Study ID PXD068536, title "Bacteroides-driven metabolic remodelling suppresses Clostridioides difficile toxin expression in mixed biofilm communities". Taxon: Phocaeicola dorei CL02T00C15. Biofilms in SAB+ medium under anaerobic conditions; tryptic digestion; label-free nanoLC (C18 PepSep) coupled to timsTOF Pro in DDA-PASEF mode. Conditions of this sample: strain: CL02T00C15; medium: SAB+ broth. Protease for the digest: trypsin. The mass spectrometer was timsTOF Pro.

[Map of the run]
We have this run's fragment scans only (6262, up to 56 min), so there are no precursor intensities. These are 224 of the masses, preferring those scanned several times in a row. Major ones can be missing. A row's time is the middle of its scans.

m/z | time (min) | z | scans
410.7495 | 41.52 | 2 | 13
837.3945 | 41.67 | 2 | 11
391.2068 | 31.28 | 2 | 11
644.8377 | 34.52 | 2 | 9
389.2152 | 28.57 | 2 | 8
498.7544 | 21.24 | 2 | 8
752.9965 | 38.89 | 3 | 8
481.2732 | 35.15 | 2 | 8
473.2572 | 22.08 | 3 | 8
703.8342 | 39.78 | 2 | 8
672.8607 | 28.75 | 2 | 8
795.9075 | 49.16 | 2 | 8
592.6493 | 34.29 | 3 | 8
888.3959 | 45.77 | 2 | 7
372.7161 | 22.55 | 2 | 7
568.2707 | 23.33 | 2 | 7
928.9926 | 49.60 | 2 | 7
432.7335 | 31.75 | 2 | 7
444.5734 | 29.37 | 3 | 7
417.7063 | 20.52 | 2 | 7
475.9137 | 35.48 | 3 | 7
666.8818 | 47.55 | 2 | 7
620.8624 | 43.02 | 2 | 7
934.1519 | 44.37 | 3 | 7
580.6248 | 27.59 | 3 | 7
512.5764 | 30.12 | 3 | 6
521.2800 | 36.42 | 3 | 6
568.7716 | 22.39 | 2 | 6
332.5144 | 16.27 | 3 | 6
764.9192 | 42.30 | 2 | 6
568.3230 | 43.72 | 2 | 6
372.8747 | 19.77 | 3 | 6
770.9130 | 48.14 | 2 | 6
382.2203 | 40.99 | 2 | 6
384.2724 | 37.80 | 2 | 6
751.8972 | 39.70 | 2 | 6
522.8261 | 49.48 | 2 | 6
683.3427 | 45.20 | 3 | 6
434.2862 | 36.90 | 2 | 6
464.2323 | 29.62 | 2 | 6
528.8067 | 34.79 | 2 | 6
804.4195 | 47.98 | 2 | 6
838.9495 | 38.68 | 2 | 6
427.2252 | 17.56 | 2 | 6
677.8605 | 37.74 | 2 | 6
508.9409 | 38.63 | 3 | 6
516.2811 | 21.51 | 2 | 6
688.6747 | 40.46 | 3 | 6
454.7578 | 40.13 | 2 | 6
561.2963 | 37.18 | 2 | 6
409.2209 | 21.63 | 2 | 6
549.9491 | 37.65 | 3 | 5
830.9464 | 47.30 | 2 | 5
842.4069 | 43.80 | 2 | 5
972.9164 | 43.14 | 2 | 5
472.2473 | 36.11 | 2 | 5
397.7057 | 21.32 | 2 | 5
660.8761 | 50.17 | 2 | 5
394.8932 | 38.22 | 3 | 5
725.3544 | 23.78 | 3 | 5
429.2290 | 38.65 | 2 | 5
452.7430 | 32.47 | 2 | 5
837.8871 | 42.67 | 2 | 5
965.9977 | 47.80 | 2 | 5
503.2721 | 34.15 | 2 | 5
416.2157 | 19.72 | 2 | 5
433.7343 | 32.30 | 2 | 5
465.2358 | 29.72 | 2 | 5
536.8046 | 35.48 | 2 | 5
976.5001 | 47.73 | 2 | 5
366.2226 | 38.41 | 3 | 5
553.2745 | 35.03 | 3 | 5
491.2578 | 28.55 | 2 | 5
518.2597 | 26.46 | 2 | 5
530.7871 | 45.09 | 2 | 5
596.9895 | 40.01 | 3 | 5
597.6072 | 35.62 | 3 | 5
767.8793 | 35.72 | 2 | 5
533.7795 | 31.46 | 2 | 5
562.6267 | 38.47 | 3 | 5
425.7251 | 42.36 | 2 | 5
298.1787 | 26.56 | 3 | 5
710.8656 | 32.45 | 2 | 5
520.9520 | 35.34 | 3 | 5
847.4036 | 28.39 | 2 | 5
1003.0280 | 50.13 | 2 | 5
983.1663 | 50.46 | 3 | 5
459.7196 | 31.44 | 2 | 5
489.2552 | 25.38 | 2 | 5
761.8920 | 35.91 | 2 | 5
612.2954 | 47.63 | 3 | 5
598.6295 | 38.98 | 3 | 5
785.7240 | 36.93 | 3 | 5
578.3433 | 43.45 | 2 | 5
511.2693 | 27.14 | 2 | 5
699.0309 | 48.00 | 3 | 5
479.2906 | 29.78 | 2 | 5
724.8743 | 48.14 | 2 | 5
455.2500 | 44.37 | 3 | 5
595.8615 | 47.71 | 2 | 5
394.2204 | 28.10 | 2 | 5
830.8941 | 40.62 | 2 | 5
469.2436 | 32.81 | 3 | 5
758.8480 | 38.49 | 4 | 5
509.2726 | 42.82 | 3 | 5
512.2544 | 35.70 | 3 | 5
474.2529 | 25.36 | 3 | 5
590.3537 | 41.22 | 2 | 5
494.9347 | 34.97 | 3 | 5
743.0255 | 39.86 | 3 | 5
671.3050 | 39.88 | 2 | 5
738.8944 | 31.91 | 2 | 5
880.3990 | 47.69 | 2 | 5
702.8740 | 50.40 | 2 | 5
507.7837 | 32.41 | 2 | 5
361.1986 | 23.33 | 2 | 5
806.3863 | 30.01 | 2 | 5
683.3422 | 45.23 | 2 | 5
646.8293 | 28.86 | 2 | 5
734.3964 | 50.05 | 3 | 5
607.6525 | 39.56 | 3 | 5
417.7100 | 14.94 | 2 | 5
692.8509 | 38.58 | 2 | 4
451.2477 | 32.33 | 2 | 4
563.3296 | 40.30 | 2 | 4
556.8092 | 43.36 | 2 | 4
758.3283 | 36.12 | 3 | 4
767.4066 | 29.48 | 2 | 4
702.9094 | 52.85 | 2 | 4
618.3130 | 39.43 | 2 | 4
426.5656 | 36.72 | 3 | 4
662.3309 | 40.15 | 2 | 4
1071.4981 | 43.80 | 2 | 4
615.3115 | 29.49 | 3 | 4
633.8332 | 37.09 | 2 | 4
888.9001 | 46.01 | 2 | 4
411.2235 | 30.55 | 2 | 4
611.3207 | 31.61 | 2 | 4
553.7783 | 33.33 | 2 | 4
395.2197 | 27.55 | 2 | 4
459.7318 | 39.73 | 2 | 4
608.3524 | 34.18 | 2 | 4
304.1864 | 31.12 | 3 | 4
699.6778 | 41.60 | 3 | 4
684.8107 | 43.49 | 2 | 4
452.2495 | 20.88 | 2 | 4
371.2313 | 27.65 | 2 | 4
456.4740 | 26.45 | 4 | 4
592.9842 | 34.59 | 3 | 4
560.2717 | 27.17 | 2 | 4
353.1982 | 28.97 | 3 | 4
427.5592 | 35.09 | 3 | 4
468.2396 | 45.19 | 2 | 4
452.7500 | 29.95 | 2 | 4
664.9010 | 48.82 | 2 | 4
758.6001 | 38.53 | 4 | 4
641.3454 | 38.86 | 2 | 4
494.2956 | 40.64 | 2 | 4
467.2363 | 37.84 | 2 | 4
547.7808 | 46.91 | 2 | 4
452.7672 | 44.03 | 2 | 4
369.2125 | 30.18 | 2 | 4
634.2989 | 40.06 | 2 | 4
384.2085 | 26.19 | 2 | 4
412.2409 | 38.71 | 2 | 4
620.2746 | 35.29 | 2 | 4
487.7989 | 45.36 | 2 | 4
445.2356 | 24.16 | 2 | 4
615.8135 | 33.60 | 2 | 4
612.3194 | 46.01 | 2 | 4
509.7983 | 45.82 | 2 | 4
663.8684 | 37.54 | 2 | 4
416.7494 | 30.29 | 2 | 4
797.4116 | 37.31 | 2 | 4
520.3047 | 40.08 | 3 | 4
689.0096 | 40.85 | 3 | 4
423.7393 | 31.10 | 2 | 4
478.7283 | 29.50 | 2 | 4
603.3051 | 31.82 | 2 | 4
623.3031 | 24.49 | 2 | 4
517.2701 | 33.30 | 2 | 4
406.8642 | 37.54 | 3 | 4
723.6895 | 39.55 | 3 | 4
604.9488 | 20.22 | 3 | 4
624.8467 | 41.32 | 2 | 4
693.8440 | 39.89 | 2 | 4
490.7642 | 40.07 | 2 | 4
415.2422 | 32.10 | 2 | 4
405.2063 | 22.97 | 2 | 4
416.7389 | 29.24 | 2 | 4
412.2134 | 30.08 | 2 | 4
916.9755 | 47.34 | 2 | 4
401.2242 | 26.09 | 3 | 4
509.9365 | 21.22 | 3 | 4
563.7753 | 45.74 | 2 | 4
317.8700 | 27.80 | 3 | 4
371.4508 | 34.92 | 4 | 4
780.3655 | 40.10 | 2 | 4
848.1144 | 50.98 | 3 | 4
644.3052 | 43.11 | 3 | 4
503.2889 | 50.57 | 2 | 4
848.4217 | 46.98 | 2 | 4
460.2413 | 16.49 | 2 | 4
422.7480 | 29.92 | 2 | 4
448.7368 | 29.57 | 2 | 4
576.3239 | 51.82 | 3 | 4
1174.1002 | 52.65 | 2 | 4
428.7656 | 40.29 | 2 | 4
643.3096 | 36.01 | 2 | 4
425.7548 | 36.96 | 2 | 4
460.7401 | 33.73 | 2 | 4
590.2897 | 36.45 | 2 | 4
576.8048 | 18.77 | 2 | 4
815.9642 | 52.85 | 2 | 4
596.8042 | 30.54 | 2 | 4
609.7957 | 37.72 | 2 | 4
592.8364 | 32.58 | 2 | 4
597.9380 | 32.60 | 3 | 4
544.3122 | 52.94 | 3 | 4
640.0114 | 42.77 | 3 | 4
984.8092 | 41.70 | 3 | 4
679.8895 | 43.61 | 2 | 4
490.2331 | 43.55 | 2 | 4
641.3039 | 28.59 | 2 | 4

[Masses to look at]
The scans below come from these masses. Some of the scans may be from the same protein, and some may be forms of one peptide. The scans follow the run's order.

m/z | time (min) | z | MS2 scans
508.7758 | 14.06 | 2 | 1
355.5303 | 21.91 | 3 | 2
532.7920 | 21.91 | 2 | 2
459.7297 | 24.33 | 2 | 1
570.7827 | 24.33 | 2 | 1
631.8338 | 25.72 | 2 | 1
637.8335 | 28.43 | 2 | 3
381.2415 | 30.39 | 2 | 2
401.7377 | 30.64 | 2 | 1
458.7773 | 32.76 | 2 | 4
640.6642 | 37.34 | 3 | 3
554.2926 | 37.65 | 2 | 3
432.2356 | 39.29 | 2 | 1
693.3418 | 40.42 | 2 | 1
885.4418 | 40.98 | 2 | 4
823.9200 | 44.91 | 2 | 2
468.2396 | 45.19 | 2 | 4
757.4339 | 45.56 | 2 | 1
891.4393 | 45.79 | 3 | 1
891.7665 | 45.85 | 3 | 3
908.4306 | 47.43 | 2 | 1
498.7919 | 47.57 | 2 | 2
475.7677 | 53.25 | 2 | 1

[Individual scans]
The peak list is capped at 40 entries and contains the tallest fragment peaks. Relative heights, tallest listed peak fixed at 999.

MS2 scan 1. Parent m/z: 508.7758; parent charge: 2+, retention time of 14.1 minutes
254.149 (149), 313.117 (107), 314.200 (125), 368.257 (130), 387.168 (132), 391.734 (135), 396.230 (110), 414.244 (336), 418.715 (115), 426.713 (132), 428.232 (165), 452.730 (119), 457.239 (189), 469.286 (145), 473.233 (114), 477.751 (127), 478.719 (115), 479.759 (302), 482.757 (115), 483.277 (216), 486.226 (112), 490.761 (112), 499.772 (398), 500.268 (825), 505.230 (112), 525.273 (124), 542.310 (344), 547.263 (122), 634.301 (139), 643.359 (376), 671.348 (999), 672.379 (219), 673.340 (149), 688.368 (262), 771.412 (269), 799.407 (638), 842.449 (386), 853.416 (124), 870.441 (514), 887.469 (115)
Best candidate: RGVTQEQAK - secure, 99%
Source protein: Capsule biosynthesis protein (E1I98_00435, A0A4R4GG98)
Peaks accounted for:
414.244 b4+
542.310 b5+
671.348 b6+
799.407 b7+
870.441 b8+
457.239 y4-H2O+
842.449 y8-H2O+
396.230 b4-H2O+
525.273 b5-NH3+
853.416 b8-NH3+
426.713 b8-H2O++
771.412 a7+
499.772 precursor-H2O++
500.268 precursor-NH3++

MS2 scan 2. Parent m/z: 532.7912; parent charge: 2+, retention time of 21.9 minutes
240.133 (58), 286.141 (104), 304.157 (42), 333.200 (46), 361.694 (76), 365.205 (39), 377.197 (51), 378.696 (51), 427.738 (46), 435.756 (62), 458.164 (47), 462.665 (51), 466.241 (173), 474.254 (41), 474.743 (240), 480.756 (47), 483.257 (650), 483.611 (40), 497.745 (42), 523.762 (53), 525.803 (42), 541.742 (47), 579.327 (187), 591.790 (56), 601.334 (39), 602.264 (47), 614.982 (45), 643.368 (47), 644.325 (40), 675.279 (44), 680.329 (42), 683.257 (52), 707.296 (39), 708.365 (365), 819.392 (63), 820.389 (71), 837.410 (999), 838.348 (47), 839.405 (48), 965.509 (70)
Best candidate: VKEELYQR - secure, 99%
Source protein: Peptidyl-prolyl cis-trans isomerase (E1J06_18245, A0AAX2R8H4)
Peaks accounted for:
466.241 y3+
579.327 y4+
708.365 y5+
837.410 y6+
965.509 y7+
483.257 y7++
819.392 y6-H2O+
820.389 y6-NH3+
474.254 y7-H2O++
474.743 y7-NH3++

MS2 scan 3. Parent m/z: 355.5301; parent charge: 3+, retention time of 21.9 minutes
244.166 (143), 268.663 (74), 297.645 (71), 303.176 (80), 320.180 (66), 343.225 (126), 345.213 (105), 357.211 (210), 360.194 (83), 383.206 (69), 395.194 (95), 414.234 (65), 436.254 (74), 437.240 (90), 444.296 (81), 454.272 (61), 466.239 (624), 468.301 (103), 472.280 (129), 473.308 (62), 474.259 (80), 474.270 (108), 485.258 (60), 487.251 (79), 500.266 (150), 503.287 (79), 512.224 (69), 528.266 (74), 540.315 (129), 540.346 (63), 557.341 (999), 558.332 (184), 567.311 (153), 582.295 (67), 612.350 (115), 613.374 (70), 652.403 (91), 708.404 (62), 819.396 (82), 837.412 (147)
Best candidate: VKEELYQR - probable, 95%
Source protein: Peptidyl-prolyl cis-trans isomerase (E1J06_18245, A0AAX2R8H4)
Peaks accounted for:
303.176 y2+
466.239 y3+
837.412 y6+
357.211 b3+
819.396 y6-H2O+
474.259 y7-H2O++

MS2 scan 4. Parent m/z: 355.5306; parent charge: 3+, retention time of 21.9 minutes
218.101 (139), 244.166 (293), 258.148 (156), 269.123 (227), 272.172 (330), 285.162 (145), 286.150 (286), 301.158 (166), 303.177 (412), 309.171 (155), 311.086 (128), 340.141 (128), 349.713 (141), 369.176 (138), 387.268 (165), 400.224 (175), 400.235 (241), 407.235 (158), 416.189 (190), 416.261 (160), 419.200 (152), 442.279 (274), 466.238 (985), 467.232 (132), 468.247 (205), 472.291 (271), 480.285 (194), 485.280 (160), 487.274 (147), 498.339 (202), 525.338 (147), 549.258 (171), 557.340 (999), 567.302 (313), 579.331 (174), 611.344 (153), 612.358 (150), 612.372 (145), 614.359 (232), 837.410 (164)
Same precursor as scan 3 and at about the same time. Recurring here: scan 3's y2+, y3+ and y6+.
Best candidate: VKEELYQR - probable, 95%
Source protein: Peptidyl-prolyl cis-trans isomerase (E1J06_18245, A0AAX2R8H4)
Peaks accounted for:
303.177 y2+
466.238 y3+
579.331 y4+
837.410 y6+
419.200 y6++
286.150 y2-NH3+
468.247 b4-H2O+

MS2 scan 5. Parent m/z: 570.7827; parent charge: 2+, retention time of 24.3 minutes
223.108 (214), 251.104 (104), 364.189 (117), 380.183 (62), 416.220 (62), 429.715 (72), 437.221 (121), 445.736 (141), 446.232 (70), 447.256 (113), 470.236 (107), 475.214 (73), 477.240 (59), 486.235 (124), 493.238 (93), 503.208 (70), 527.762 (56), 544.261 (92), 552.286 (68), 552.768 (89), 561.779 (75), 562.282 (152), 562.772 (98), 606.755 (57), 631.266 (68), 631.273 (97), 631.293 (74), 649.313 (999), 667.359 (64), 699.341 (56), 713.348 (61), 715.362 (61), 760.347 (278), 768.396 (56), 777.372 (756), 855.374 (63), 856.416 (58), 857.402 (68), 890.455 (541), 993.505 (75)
Best candidate: SYLQSDSNVK - secure, 99%
Source protein: Chaperone protein HtpG (DWW04_11315, A0A412Z8L3)
Peaks accounted for:
447.256 y4+
562.282 y5+
649.313 y6+
777.372 y7+
890.455 y8+
445.736 y8++
251.104 b2+
364.189 b3+
760.347 y7-NH3+
380.183 y7-H2O++
437.221 y8-NH3++
475.214 b4-NH3+
223.108 a2+
561.779 precursor-H2O++

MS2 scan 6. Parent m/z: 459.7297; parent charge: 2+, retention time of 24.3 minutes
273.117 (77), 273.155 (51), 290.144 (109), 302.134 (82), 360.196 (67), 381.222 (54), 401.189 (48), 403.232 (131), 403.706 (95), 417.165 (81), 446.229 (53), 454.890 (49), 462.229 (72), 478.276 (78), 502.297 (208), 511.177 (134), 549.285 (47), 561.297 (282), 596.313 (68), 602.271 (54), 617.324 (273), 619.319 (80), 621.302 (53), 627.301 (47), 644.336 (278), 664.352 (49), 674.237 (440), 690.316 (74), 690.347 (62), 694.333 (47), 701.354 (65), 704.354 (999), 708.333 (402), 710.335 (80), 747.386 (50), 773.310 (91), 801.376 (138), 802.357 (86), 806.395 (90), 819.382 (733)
Best candidate: VDSDVIDR - secure, 99%
Source protein: Chaperone protein HtpG (DWW04_11315, A0A412Z8L3)
Peaks accounted for:
290.144 y2+
403.232 y3+
502.297 y4+
617.324 y5+
704.354 y6+
819.382 y7+
302.134 b3+
417.165 b4+
273.117 y2-NH3+
801.376 y7-H2O+
802.357 y7-NH3+
401.189 y7-H2O++

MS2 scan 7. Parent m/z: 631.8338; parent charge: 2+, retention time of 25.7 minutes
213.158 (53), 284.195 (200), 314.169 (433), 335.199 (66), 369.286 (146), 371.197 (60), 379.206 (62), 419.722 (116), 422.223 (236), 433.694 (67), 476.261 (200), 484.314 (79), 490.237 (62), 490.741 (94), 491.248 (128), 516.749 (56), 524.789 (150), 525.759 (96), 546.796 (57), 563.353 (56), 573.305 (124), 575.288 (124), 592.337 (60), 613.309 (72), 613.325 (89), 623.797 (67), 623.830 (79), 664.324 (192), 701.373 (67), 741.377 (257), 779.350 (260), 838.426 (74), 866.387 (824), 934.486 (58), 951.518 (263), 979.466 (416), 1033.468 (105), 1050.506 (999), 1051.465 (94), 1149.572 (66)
Best candidate: IVALSDNQSSTK - secure, 99%
Source protein: DUF1566 domain-containing protein (QNN11_21910, A0AA95HPQ4)
Peaks accounted for:
422.223 y4+
664.324 y6+
779.350 y7+
866.387 y8+
433.694 y8++
979.466 y9+
490.237 y9++
1050.506 y10+
525.759 y10++
1149.572 y11+
575.288 y11++
213.158 b2+
284.195 b3+
484.314 b5+
1033.468 y10-NH3+
516.749 y10-H2O++

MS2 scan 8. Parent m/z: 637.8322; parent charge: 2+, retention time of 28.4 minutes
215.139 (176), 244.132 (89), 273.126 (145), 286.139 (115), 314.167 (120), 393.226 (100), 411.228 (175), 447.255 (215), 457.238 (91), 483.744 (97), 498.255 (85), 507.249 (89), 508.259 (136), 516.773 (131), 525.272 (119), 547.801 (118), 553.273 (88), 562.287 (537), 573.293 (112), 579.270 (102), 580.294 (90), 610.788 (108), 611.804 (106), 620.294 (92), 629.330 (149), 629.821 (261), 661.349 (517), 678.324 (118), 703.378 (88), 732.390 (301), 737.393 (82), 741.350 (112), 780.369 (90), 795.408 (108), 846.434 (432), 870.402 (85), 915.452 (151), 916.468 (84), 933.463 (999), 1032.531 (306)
Best candidate: ELVSNAVDATQK - secure, 99%
Source protein: Chaperone protein HtpG (DWW04_11315, A0A412Z8L3)
Peaks accounted for:
447.255 y4+
562.287 y5+
661.349 y6+
732.390 y7+
846.434 y8+
933.463 y9+
1032.531 y10+
516.773 y10++
915.452 y9-H2O+
508.259 y10-NH3++
411.228 b4-H2O+
525.272 b5-H2O+
215.139 a2+
629.330 precursor-NH3++
286.139 internal AVD

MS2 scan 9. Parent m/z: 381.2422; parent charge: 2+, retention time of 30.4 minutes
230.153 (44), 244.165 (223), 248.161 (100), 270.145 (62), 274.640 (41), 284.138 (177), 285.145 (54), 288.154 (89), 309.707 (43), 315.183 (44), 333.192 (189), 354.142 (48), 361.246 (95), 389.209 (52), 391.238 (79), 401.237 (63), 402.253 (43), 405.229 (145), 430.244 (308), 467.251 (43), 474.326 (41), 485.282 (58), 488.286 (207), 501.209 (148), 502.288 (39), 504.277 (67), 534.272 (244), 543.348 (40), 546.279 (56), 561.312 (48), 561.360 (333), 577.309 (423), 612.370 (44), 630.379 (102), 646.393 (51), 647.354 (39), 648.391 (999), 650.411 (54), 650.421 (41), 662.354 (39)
Best candidate: ISSLLTK - probable, 95%
Source protein: Chaperone protein HtpG (DWW04_11315, A0A412Z8L3)
Peaks accounted for:
248.161 y2+
361.246 y3+
474.326 y4+
561.360 y5+
648.391 y6+
288.154 b3+
401.237 b4+
230.153 y2-H2O+
543.348 y5-H2O+
630.379 y6-H2O+
270.145 b3-H2O+

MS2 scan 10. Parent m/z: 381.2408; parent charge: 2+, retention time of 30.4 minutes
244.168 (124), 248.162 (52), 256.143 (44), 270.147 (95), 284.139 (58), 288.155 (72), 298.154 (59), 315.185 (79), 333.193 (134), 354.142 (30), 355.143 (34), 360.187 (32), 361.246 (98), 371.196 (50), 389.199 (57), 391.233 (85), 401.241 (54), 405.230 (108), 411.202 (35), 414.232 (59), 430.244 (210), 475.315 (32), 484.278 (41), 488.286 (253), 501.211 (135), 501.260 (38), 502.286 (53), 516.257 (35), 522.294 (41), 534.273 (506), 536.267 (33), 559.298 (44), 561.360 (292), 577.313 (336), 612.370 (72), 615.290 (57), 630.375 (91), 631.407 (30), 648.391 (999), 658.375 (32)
The same precursor as scan 9 and at about the same time. Recurring here: scan 9's b3+, b4+, y2+, y3+, y5+ and y6+.
Best candidate: ISSLLTK - probable, 95%
Source protein: Chaperone protein HtpG (DWW04_11315, A0A412Z8L3)
Peaks accounted for:
248.162 y2+
361.246 y3+
561.360 y5+
648.391 y6+
288.155 b3+
401.241 b4+
630.375 y6-H2O+
270.147 b3-H2O+

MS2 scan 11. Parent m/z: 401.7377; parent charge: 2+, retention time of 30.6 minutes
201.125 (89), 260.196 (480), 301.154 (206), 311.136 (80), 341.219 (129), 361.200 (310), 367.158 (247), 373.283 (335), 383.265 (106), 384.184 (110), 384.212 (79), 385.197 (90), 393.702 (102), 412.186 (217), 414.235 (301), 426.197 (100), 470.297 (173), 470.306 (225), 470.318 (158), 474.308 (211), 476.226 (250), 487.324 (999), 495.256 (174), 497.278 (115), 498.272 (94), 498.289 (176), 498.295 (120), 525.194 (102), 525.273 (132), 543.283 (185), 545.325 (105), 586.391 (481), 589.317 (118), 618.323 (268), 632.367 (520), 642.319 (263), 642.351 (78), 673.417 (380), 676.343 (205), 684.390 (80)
Best candidate: ESVNILK - secure, 98%
Source protein: Ferritin (KSU80_15680, A0AB35CD09)
Peaks accounted for:
260.196 y2+
373.283 y3+
487.324 y4+
586.391 y5+
673.417 y6+
543.283 b5+
470.297 y4-NH3+
412.186 b4-H2O+
525.273 b5-H2O+
341.219 internal NIL
414.235 internal SVNI

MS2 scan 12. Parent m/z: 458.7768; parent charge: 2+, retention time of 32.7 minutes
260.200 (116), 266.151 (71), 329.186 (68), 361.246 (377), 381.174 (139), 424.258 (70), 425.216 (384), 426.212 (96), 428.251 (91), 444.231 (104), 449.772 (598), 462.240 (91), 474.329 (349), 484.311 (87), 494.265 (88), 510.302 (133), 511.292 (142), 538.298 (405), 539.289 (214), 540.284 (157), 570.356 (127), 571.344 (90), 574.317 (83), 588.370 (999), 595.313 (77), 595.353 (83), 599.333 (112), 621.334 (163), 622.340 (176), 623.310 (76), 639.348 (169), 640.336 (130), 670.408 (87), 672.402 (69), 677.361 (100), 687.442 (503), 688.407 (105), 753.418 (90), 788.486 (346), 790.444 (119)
Best candidate: QTVNITLK - secure, 99%
Source protein: TonB-dependent receptor (E1I98_25665, A0A4R4G7U0)
Peaks accounted for:
260.200 y2+
361.246 y3+
474.329 y4+
588.370 y5+
687.442 y6+
788.486 y7+
329.186 b3+
570.356 y5-H2O+
571.344 y5-NH3+
670.408 y6-NH3+
425.216 b4-H2O+
538.298 b5-H2O+
539.289 b5-NH3+
639.348 b6-H2O+
640.336 b6-NH3+
753.418 b7-NH3+
449.772 precursor-H2O++
428.251 internal TVNI

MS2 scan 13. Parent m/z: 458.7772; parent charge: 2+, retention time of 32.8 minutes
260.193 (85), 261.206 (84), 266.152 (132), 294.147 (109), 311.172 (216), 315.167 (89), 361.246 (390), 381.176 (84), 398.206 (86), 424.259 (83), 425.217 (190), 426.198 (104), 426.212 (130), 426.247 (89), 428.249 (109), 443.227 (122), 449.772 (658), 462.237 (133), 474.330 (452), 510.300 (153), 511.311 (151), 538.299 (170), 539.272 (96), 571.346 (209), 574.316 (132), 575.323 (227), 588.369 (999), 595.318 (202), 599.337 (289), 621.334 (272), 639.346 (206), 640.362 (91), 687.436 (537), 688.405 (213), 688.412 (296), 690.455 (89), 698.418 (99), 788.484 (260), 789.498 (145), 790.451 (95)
Same precursor as scan 12 and at about the same time. The peaks in common include that scan's y2+, y3+, y4+, y5+, y6+ and y7+.
Best candidate: QTVNITLK - secure, 99%
Source protein: TonB-dependent receptor (E1I98_25665, A0A4R4G7U0)
Peaks accounted for:
260.193 y2+
361.246 y3+
474.330 y4+
588.369 y5+
687.436 y6+
788.484 y7+
443.227 b4+
571.346 y5-NH3+
311.172 b3-H2O+
425.217 b4-H2O+
426.198 b4-NH3+
538.299 b5-H2O+
539.272 b5-NH3+
639.346 b6-H2O+
449.772 precursor-H2O++
315.167 internal TVN
428.249 internal TVNI

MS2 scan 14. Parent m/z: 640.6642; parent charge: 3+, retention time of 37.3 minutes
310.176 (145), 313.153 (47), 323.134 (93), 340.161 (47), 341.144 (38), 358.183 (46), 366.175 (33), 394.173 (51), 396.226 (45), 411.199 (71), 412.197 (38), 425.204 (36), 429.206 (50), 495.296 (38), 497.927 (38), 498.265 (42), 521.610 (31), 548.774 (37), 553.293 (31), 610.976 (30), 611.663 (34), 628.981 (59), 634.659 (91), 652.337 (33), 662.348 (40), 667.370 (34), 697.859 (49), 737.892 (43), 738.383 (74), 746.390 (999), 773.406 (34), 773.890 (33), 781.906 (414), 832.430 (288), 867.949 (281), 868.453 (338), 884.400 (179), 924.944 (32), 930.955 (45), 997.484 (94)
Best candidate: ANATAPAINVIESDKDYK - secure, 99%
Source protein: Heat-shock protein (CE91St7_44130, A0A0K2HQ24)
Peaks accounted for:
310.176 y2+
425.204 y3+
553.293 y4+
884.400 y7+
997.484 y8+
548.774 y9++
662.348 y11++
697.859 y12++
746.390 y13++
781.906 y14++
832.430 y15++
867.949 y16++
429.206 b5+
773.406 y14-NH3++
340.161 b4-H2O+
341.144 b4-NH3+
411.199 b5-H2O+
634.659 precursor-H2O+++
396.226 internal PAIN
495.296 internal PAINV
868.453 y16++ 13C

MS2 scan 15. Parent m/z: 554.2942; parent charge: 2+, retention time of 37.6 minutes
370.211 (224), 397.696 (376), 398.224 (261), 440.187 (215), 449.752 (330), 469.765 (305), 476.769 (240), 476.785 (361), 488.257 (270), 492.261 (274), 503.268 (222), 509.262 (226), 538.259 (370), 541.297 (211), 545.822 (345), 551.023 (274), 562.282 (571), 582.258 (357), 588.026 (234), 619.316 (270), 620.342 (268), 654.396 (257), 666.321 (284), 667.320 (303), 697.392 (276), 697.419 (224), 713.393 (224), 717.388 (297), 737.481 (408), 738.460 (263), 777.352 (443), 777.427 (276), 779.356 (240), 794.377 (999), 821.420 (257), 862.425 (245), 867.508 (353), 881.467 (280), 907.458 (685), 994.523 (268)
Best candidate: SLLQQTFDR - uncertain, 50% / SLIQQTFDR - uncertain, 50%
Source protein: mannose-1-phosphate guanylyltransferase (F2Y61_24815, A0A5M5ZM44)
Fragments explained for the first candidate:
538.259 y4+
666.321 y5+
794.377 y6+
397.696 y6++
907.458 y7+
777.352 y6-NH3+

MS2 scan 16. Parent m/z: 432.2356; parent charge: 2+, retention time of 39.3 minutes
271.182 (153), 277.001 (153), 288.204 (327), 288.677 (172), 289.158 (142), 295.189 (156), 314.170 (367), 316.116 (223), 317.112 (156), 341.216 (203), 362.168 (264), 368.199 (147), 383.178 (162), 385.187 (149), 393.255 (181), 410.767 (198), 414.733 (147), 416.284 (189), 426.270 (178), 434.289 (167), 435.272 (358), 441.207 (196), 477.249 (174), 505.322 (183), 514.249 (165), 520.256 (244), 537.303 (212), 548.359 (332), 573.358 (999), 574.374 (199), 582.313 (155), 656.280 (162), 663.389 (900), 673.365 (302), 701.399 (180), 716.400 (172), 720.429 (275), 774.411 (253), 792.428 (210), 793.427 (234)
Best candidate: AEDLFLR - secure, 98%
Source protein: histidine kinase (CE91St7_31600, A0AA37KJ04)
Peaks accounted for:
288.204 y2+
435.272 y3+
548.359 y4+
663.389 y5+
792.428 y6+
316.116 b3+
774.411 y6-H2O+

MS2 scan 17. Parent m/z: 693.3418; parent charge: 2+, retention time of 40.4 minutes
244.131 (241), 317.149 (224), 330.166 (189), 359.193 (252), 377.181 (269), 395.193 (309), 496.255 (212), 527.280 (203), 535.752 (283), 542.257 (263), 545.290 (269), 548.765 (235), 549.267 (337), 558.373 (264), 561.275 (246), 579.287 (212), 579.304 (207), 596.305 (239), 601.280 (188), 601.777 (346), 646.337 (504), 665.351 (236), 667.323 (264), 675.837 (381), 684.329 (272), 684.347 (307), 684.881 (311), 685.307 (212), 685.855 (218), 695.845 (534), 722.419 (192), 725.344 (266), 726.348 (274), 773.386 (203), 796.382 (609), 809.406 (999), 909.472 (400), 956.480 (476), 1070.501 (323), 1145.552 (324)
Best candidate: none found
Part of the spectrum fits: ELSTFYTSVDPK, charge 2, m/z 693.84; its peaks: b3+ 330.166, y3+ 359.193, y5+ 545.290, y6+ 646.337, y7+ 809.406

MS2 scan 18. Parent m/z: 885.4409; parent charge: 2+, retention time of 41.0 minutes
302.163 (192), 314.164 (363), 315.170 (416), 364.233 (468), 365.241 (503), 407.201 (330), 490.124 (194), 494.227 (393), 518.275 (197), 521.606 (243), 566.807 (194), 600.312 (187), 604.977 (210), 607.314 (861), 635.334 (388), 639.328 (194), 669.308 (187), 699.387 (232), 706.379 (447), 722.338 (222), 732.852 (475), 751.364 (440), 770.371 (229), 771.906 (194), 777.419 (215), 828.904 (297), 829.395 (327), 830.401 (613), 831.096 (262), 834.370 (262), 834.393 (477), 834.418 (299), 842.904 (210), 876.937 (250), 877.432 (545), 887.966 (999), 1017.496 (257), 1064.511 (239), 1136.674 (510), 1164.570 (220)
Best candidate: IHINEDNDLVISMEK - secure, 99%
Source protein: Heat-shock protein (CE91St7_44130, A0A0K2HQ24)
Peaks accounted for:
407.201 y3+
494.227 y4+
706.379 y6+
828.904 y14++
364.233 b3+
607.314 b5+
722.338 b6+
1064.511 b9+
751.364 y13-H2O++
876.937 precursor-NH3++

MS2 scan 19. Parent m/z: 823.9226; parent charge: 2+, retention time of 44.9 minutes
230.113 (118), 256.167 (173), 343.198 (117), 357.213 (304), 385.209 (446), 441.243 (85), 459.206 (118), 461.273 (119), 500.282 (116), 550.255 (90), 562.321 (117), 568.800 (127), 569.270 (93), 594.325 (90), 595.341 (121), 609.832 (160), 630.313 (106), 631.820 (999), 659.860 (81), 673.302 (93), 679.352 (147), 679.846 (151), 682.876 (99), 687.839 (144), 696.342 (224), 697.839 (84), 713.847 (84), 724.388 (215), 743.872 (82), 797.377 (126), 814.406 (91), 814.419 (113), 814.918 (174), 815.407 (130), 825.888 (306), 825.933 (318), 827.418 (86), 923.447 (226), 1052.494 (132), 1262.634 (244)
Best candidate: AALEPIETEMTSLNK - probable, 90%
Source protein: Chaperone protein HtpG (DWW04_11315, A0A412Z8L3)
Peaks accounted for:
461.273 y4+
562.321 y5+
923.447 y8+
1052.494 y9+
1262.634 y11+
631.820 y11++
696.342 y12++
256.167 b3+
385.209 b4+
595.341 b6+
724.388 b7+
357.213 y3-NH3+
743.872 y13-H2O++
814.918 precursor-H2O++
815.407 precursor-NH3++

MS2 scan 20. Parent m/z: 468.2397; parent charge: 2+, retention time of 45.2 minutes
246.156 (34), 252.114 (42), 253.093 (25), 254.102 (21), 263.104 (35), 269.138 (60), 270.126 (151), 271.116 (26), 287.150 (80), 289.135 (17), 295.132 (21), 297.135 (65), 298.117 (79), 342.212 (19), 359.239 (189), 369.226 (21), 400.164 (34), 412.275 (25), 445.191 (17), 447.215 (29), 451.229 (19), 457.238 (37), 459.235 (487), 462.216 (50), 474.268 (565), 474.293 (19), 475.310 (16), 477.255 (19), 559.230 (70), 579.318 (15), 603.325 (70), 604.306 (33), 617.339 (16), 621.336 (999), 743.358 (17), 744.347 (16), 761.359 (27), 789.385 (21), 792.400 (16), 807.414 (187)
Best candidate: QWFDLAR - secure, 99%
Source protein: Ferritin (KSU80_15680, A0AB35CD09)
Peaks accounted for:
246.156 y2+
359.239 y3+
474.268 y4+
621.336 y5+
807.414 y6+
462.216 b3+
761.359 b6+
342.212 y3-NH3+
457.238 y4-NH3+
603.325 y5-H2O+
604.306 y5-NH3+
297.135 b2-H2O+
298.117 b2-NH3+
445.191 b3-NH3+
559.230 b4-H2O+
743.358 b6-H2O+
287.150 a2+
459.235 precursor-H2O++
263.104 internal FD

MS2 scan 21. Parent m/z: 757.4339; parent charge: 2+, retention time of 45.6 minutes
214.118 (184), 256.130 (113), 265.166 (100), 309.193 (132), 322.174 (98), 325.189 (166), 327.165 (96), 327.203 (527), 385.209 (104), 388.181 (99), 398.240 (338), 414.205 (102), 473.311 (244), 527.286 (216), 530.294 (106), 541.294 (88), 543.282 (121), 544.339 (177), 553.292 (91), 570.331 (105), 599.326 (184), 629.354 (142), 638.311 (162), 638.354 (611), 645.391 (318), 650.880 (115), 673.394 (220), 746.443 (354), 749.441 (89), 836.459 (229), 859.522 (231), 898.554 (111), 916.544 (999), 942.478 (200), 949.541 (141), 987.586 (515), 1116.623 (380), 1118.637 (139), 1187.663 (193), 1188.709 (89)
Best candidate: NVLAEAGLTTANIVK - secure, 99%
Source protein: RidA family protein (FSA04_17030, A0A5C6KI49)
Peaks accounted for:
473.311 y4+
544.339 y5+
645.391 y6+
746.443 y7+
859.522 y8+
916.544 y9+
987.586 y10+
1116.623 y11+
1187.663 y12+
650.880 y13++
214.118 b2+
327.203 b3+
398.240 b4+
527.286 b5+
309.193 b3-H2O+
638.311 b7-NH3+
385.209 internal LAEA
388.181 internal TTAN

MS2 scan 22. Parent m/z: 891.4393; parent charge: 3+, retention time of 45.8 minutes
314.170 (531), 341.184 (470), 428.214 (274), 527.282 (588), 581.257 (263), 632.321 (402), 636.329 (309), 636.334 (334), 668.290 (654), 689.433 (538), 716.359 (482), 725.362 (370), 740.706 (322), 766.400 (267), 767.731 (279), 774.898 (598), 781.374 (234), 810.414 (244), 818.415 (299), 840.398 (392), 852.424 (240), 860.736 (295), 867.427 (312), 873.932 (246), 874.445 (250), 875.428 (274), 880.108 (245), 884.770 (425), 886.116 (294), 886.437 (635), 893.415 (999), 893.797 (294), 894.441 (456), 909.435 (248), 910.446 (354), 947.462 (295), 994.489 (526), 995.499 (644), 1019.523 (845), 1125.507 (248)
Best candidate: GATIHVETGQPATWVSEGAISDFNGK - uncertain, 60%
Source protein: DUF1566 domain-containing protein (QNN11_21910, A0AA95HPQ4), if the peptide is right
Peaks accounted for:
994.489 b10+
632.321 b13++
725.362 b14++
774.898 b15++
818.415 b16++
716.359 b14-H2O++
873.932 b17-H2O++
995.499 b10+ 13C

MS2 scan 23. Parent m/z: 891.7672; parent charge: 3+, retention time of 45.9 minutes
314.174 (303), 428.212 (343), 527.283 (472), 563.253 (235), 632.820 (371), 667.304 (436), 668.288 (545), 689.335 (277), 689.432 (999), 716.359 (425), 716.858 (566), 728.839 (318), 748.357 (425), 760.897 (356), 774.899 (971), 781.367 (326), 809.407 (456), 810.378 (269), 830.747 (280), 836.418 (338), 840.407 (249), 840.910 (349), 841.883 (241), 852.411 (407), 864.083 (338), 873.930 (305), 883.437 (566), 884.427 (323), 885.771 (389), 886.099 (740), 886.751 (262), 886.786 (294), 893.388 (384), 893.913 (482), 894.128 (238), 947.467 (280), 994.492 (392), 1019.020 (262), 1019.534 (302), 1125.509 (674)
Best candidate: GATIHVETGQPATWVSEGAISDFN[+0.9840]GK - uncertain, 40%
Source protein: DUF1566 domain-containing protein (QNN11_21910, A0AA95HPQ4), if the peptide is right
Peaks accounted for:
668.288 y6+
781.367 y7+
852.411 y8+
1125.509 y11+
563.253 y11++
840.407 y16++
809.407 b8+
994.492 b10+
774.899 b15++
716.359 b14-H2O++
716.858 b14-NH3++
873.930 b17-H2O++
885.771 precursor-H2O+++
886.099 precursor-NH3+++
840.910 y16++ 13C

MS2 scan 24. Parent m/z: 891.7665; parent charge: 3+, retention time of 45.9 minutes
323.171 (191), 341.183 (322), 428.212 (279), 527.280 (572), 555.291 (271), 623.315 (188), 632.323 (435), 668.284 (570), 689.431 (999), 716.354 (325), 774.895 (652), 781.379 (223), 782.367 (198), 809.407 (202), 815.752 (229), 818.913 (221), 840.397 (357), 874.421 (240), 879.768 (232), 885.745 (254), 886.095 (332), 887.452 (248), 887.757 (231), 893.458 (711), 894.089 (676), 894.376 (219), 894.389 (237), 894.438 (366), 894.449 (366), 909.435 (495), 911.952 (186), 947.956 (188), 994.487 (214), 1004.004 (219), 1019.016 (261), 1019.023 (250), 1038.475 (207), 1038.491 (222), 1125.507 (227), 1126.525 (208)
Best candidate: GATIHVETGQPATWVSEGAISDFN[+0.9840]GK - favoured, 80%
Source protein: DUF1566 domain-containing protein (QNN11_21910, A0AA95HPQ4), if the peptide is right
Peaks accounted for:
668.284 y6+
781.379 y7+
909.435 y9+
1038.475 y10+
1125.507 y11+
840.397 y16++
809.407 b8+
994.487 b10+
632.323 b13++
774.895 b15++
623.315 b13-H2O++
716.354 b14-H2O++
874.421 b17-NH3++
1038.491 b21-NH3++
885.745 precursor-H2O+++
886.095 precursor-NH3+++
555.291 internal PATWV

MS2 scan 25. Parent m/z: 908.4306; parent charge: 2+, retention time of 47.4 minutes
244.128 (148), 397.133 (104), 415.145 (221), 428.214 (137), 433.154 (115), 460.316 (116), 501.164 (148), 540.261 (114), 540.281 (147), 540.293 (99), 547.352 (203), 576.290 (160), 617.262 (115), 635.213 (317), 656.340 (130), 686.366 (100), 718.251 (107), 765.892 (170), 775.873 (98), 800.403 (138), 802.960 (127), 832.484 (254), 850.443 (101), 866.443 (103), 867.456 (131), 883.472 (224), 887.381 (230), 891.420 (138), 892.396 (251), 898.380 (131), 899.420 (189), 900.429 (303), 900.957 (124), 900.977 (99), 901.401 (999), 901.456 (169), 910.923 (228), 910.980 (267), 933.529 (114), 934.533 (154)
Best candidate: ETDSSDTFTGDLSTLVK - probable, 90%
Source protein: DUF1566 domain-containing protein (QNN11_21910, A0AA95HPQ4)
Peaks accounted for:
460.316 y4+
547.352 y5+
832.484 y8+
933.529 y9+
433.154 b4+
635.213 b6+
415.145 b4-H2O+
718.251 b7-H2O+
899.420 precursor-H2O++

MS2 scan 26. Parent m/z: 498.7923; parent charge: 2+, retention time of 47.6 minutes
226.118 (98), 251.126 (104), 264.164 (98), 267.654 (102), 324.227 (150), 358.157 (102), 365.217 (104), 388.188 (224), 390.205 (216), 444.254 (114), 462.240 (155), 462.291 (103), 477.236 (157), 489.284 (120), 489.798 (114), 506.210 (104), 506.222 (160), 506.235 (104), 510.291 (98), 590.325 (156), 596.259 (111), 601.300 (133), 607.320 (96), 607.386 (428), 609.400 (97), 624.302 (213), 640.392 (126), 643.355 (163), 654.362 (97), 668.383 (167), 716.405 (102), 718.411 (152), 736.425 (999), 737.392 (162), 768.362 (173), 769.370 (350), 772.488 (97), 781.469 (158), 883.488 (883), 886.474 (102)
Best candidate: IFELYAIK - secure, 98%
Source protein: Multifunctional fusion protein (secF, A0A5C6K2E9)
Peaks accounted for:
607.386 y5+
736.425 y6+
390.205 b3+
737.392 b6+
477.236 internal ELYA

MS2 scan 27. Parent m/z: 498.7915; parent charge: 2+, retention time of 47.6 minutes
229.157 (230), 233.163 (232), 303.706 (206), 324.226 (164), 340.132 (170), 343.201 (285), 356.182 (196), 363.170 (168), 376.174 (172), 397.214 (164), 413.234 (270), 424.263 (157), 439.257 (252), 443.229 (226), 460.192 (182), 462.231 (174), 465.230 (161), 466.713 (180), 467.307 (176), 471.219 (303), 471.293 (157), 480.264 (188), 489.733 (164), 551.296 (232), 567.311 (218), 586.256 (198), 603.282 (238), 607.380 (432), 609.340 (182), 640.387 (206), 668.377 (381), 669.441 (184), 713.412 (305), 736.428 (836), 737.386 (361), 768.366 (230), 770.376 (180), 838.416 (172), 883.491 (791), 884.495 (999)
The same precursor as scan 26 and at about the same time. Recurring here: that scan's b6+, y5+ and y6+.
Best candidate: IFELYAIK - probable, 95%
Source protein: Multifunctional fusion protein (secF, A0A5C6K2E9)
Peaks accounted for:
607.380 y5+
736.428 y6+
883.491 y7+
737.386 b6+
233.163 a2+

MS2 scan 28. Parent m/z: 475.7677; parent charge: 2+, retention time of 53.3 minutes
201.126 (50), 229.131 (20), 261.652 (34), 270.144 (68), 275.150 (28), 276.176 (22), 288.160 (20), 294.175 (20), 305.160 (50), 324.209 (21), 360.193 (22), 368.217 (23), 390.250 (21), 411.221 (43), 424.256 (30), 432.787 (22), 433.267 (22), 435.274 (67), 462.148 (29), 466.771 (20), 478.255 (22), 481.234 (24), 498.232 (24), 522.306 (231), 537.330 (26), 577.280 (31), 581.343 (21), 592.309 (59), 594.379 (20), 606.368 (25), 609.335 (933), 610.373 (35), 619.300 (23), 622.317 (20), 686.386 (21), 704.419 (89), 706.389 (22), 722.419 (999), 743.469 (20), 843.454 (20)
Best candidate: DILSSIFR - secure, 99%
Source protein: Chaperone protein HtpG (DWW04_11315, A0A412Z8L3)
Peaks accounted for:
435.274 y3+
522.306 y4+
261.652 y4++
609.335 y5+
722.419 y6+
305.160 y2-NH3+
592.309 y5-NH3+
704.419 y6-H2O+
411.221 b4-H2O+
201.126 a2+
466.771 precursor-H2O++

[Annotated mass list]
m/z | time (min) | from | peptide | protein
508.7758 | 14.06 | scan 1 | RGVTQEQAK | Capsule biosynthesis protein (A0A4R4GG98)
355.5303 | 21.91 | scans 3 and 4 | VKEELYQR | Peptidyl-prolyl cis-trans isomerase (A0AAX2R8H4)
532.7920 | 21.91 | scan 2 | VKEELYQR | Peptidyl-prolyl cis-trans isomerase (A0AAX2R8H4)
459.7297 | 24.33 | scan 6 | VDSDVIDR | Chaperone protein HtpG (A0A412Z8L3)
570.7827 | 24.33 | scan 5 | SYLQSDSNVK | Chaperone protein HtpG (A0A412Z8L3)
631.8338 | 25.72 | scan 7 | IVALSDNQSSTK | DUF1566 domain-containing protein (A0AA95HPQ4)
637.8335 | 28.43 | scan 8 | ELVSNAVDATQK | Chaperone protein HtpG (A0A412Z8L3)
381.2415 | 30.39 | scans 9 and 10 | ISSLLTK | Chaperone protein HtpG (A0A412Z8L3)
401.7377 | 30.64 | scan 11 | ESVNILK | Ferritin (A0AB35CD09)
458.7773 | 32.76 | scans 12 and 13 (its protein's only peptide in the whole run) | QTVNITLK | TonB-dependent receptor (A0A4R4G7U0) (rests on one peptide)
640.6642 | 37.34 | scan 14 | ANATAPAINVIESDKDYK | Heat-shock protein (A0A0K2HQ24)
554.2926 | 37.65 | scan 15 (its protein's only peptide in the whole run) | SLLQQTFDR (I or L uncertain) | mannose-1-phosphate guanylyltransferase (A0A5M5ZM44) (rests on one peptide)
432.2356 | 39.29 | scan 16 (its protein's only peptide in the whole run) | AEDLFLR | histidine kinase (A0AA37KJ04) (rests on one peptide)
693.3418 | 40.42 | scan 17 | no label | -
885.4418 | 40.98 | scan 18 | IHINEDNDLVISMEK | Heat-shock protein (A0A0K2HQ24)
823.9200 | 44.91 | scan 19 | AALEPIETEMTSLNK | Chaperone protein HtpG (A0A412Z8L3)
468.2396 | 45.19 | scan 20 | QWFDLAR | Ferritin (A0AB35CD09)
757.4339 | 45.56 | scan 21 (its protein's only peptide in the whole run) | NVLAEAGLTTANIVK | RidA family protein (A0A5C6KI49) (rests on one peptide)
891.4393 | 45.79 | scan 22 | GATIHVETGQPATWVSEGAISDFNGK (uncertain) | DUF1566 domain-containing protein (A0AA95HPQ4), if the peptide is right
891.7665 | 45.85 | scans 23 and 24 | GATIHVETGQPATWVSEGAISDFN[+0.9840]GK (uncertain) | DUF1566 domain-containing protein (A0AA95HPQ4), if the peptide is right
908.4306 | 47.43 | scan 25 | ETDSSDTFTGDLSTLVK | DUF1566 domain-containing protein (A0AA95HPQ4)
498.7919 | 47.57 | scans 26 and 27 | IFELYAIK | secF
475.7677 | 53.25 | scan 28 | DILSSIFR | Chaperone protein HtpG (A0A412Z8L3)

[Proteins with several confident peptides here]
- Scans 5, 6, 8, 9, 10, 19 and 28: 6 peptides of Chaperone protein HtpG (DWW04_11315, A0A412Z8L3). These scans cover residues 31-42, 183-189, 327-336, 472-479, 497-504 and 584-598 of its 681 residues.
- Scans 7 and 25: 2 peptides of DUF1566 domain-containing protein (QNN11_21910, A0AA95HPQ4). These scans cover residues 82-98 and 328-339 of its 517 residues. Scans 22, 23 and 24 may belong here too.
- Scans 11 and 20: 2 peptides of Ferritin (KSU80_15680, A0AB35CD09). These scans cover residues 4-10 and 86-92 of its 170 residues.
- Scans 14 and 18: 2 peptides of Heat-shock protein (CE91St7_44130, A0A0K2HQ24). These scans cover residues 28-45 and 60-74 of its 147 residues.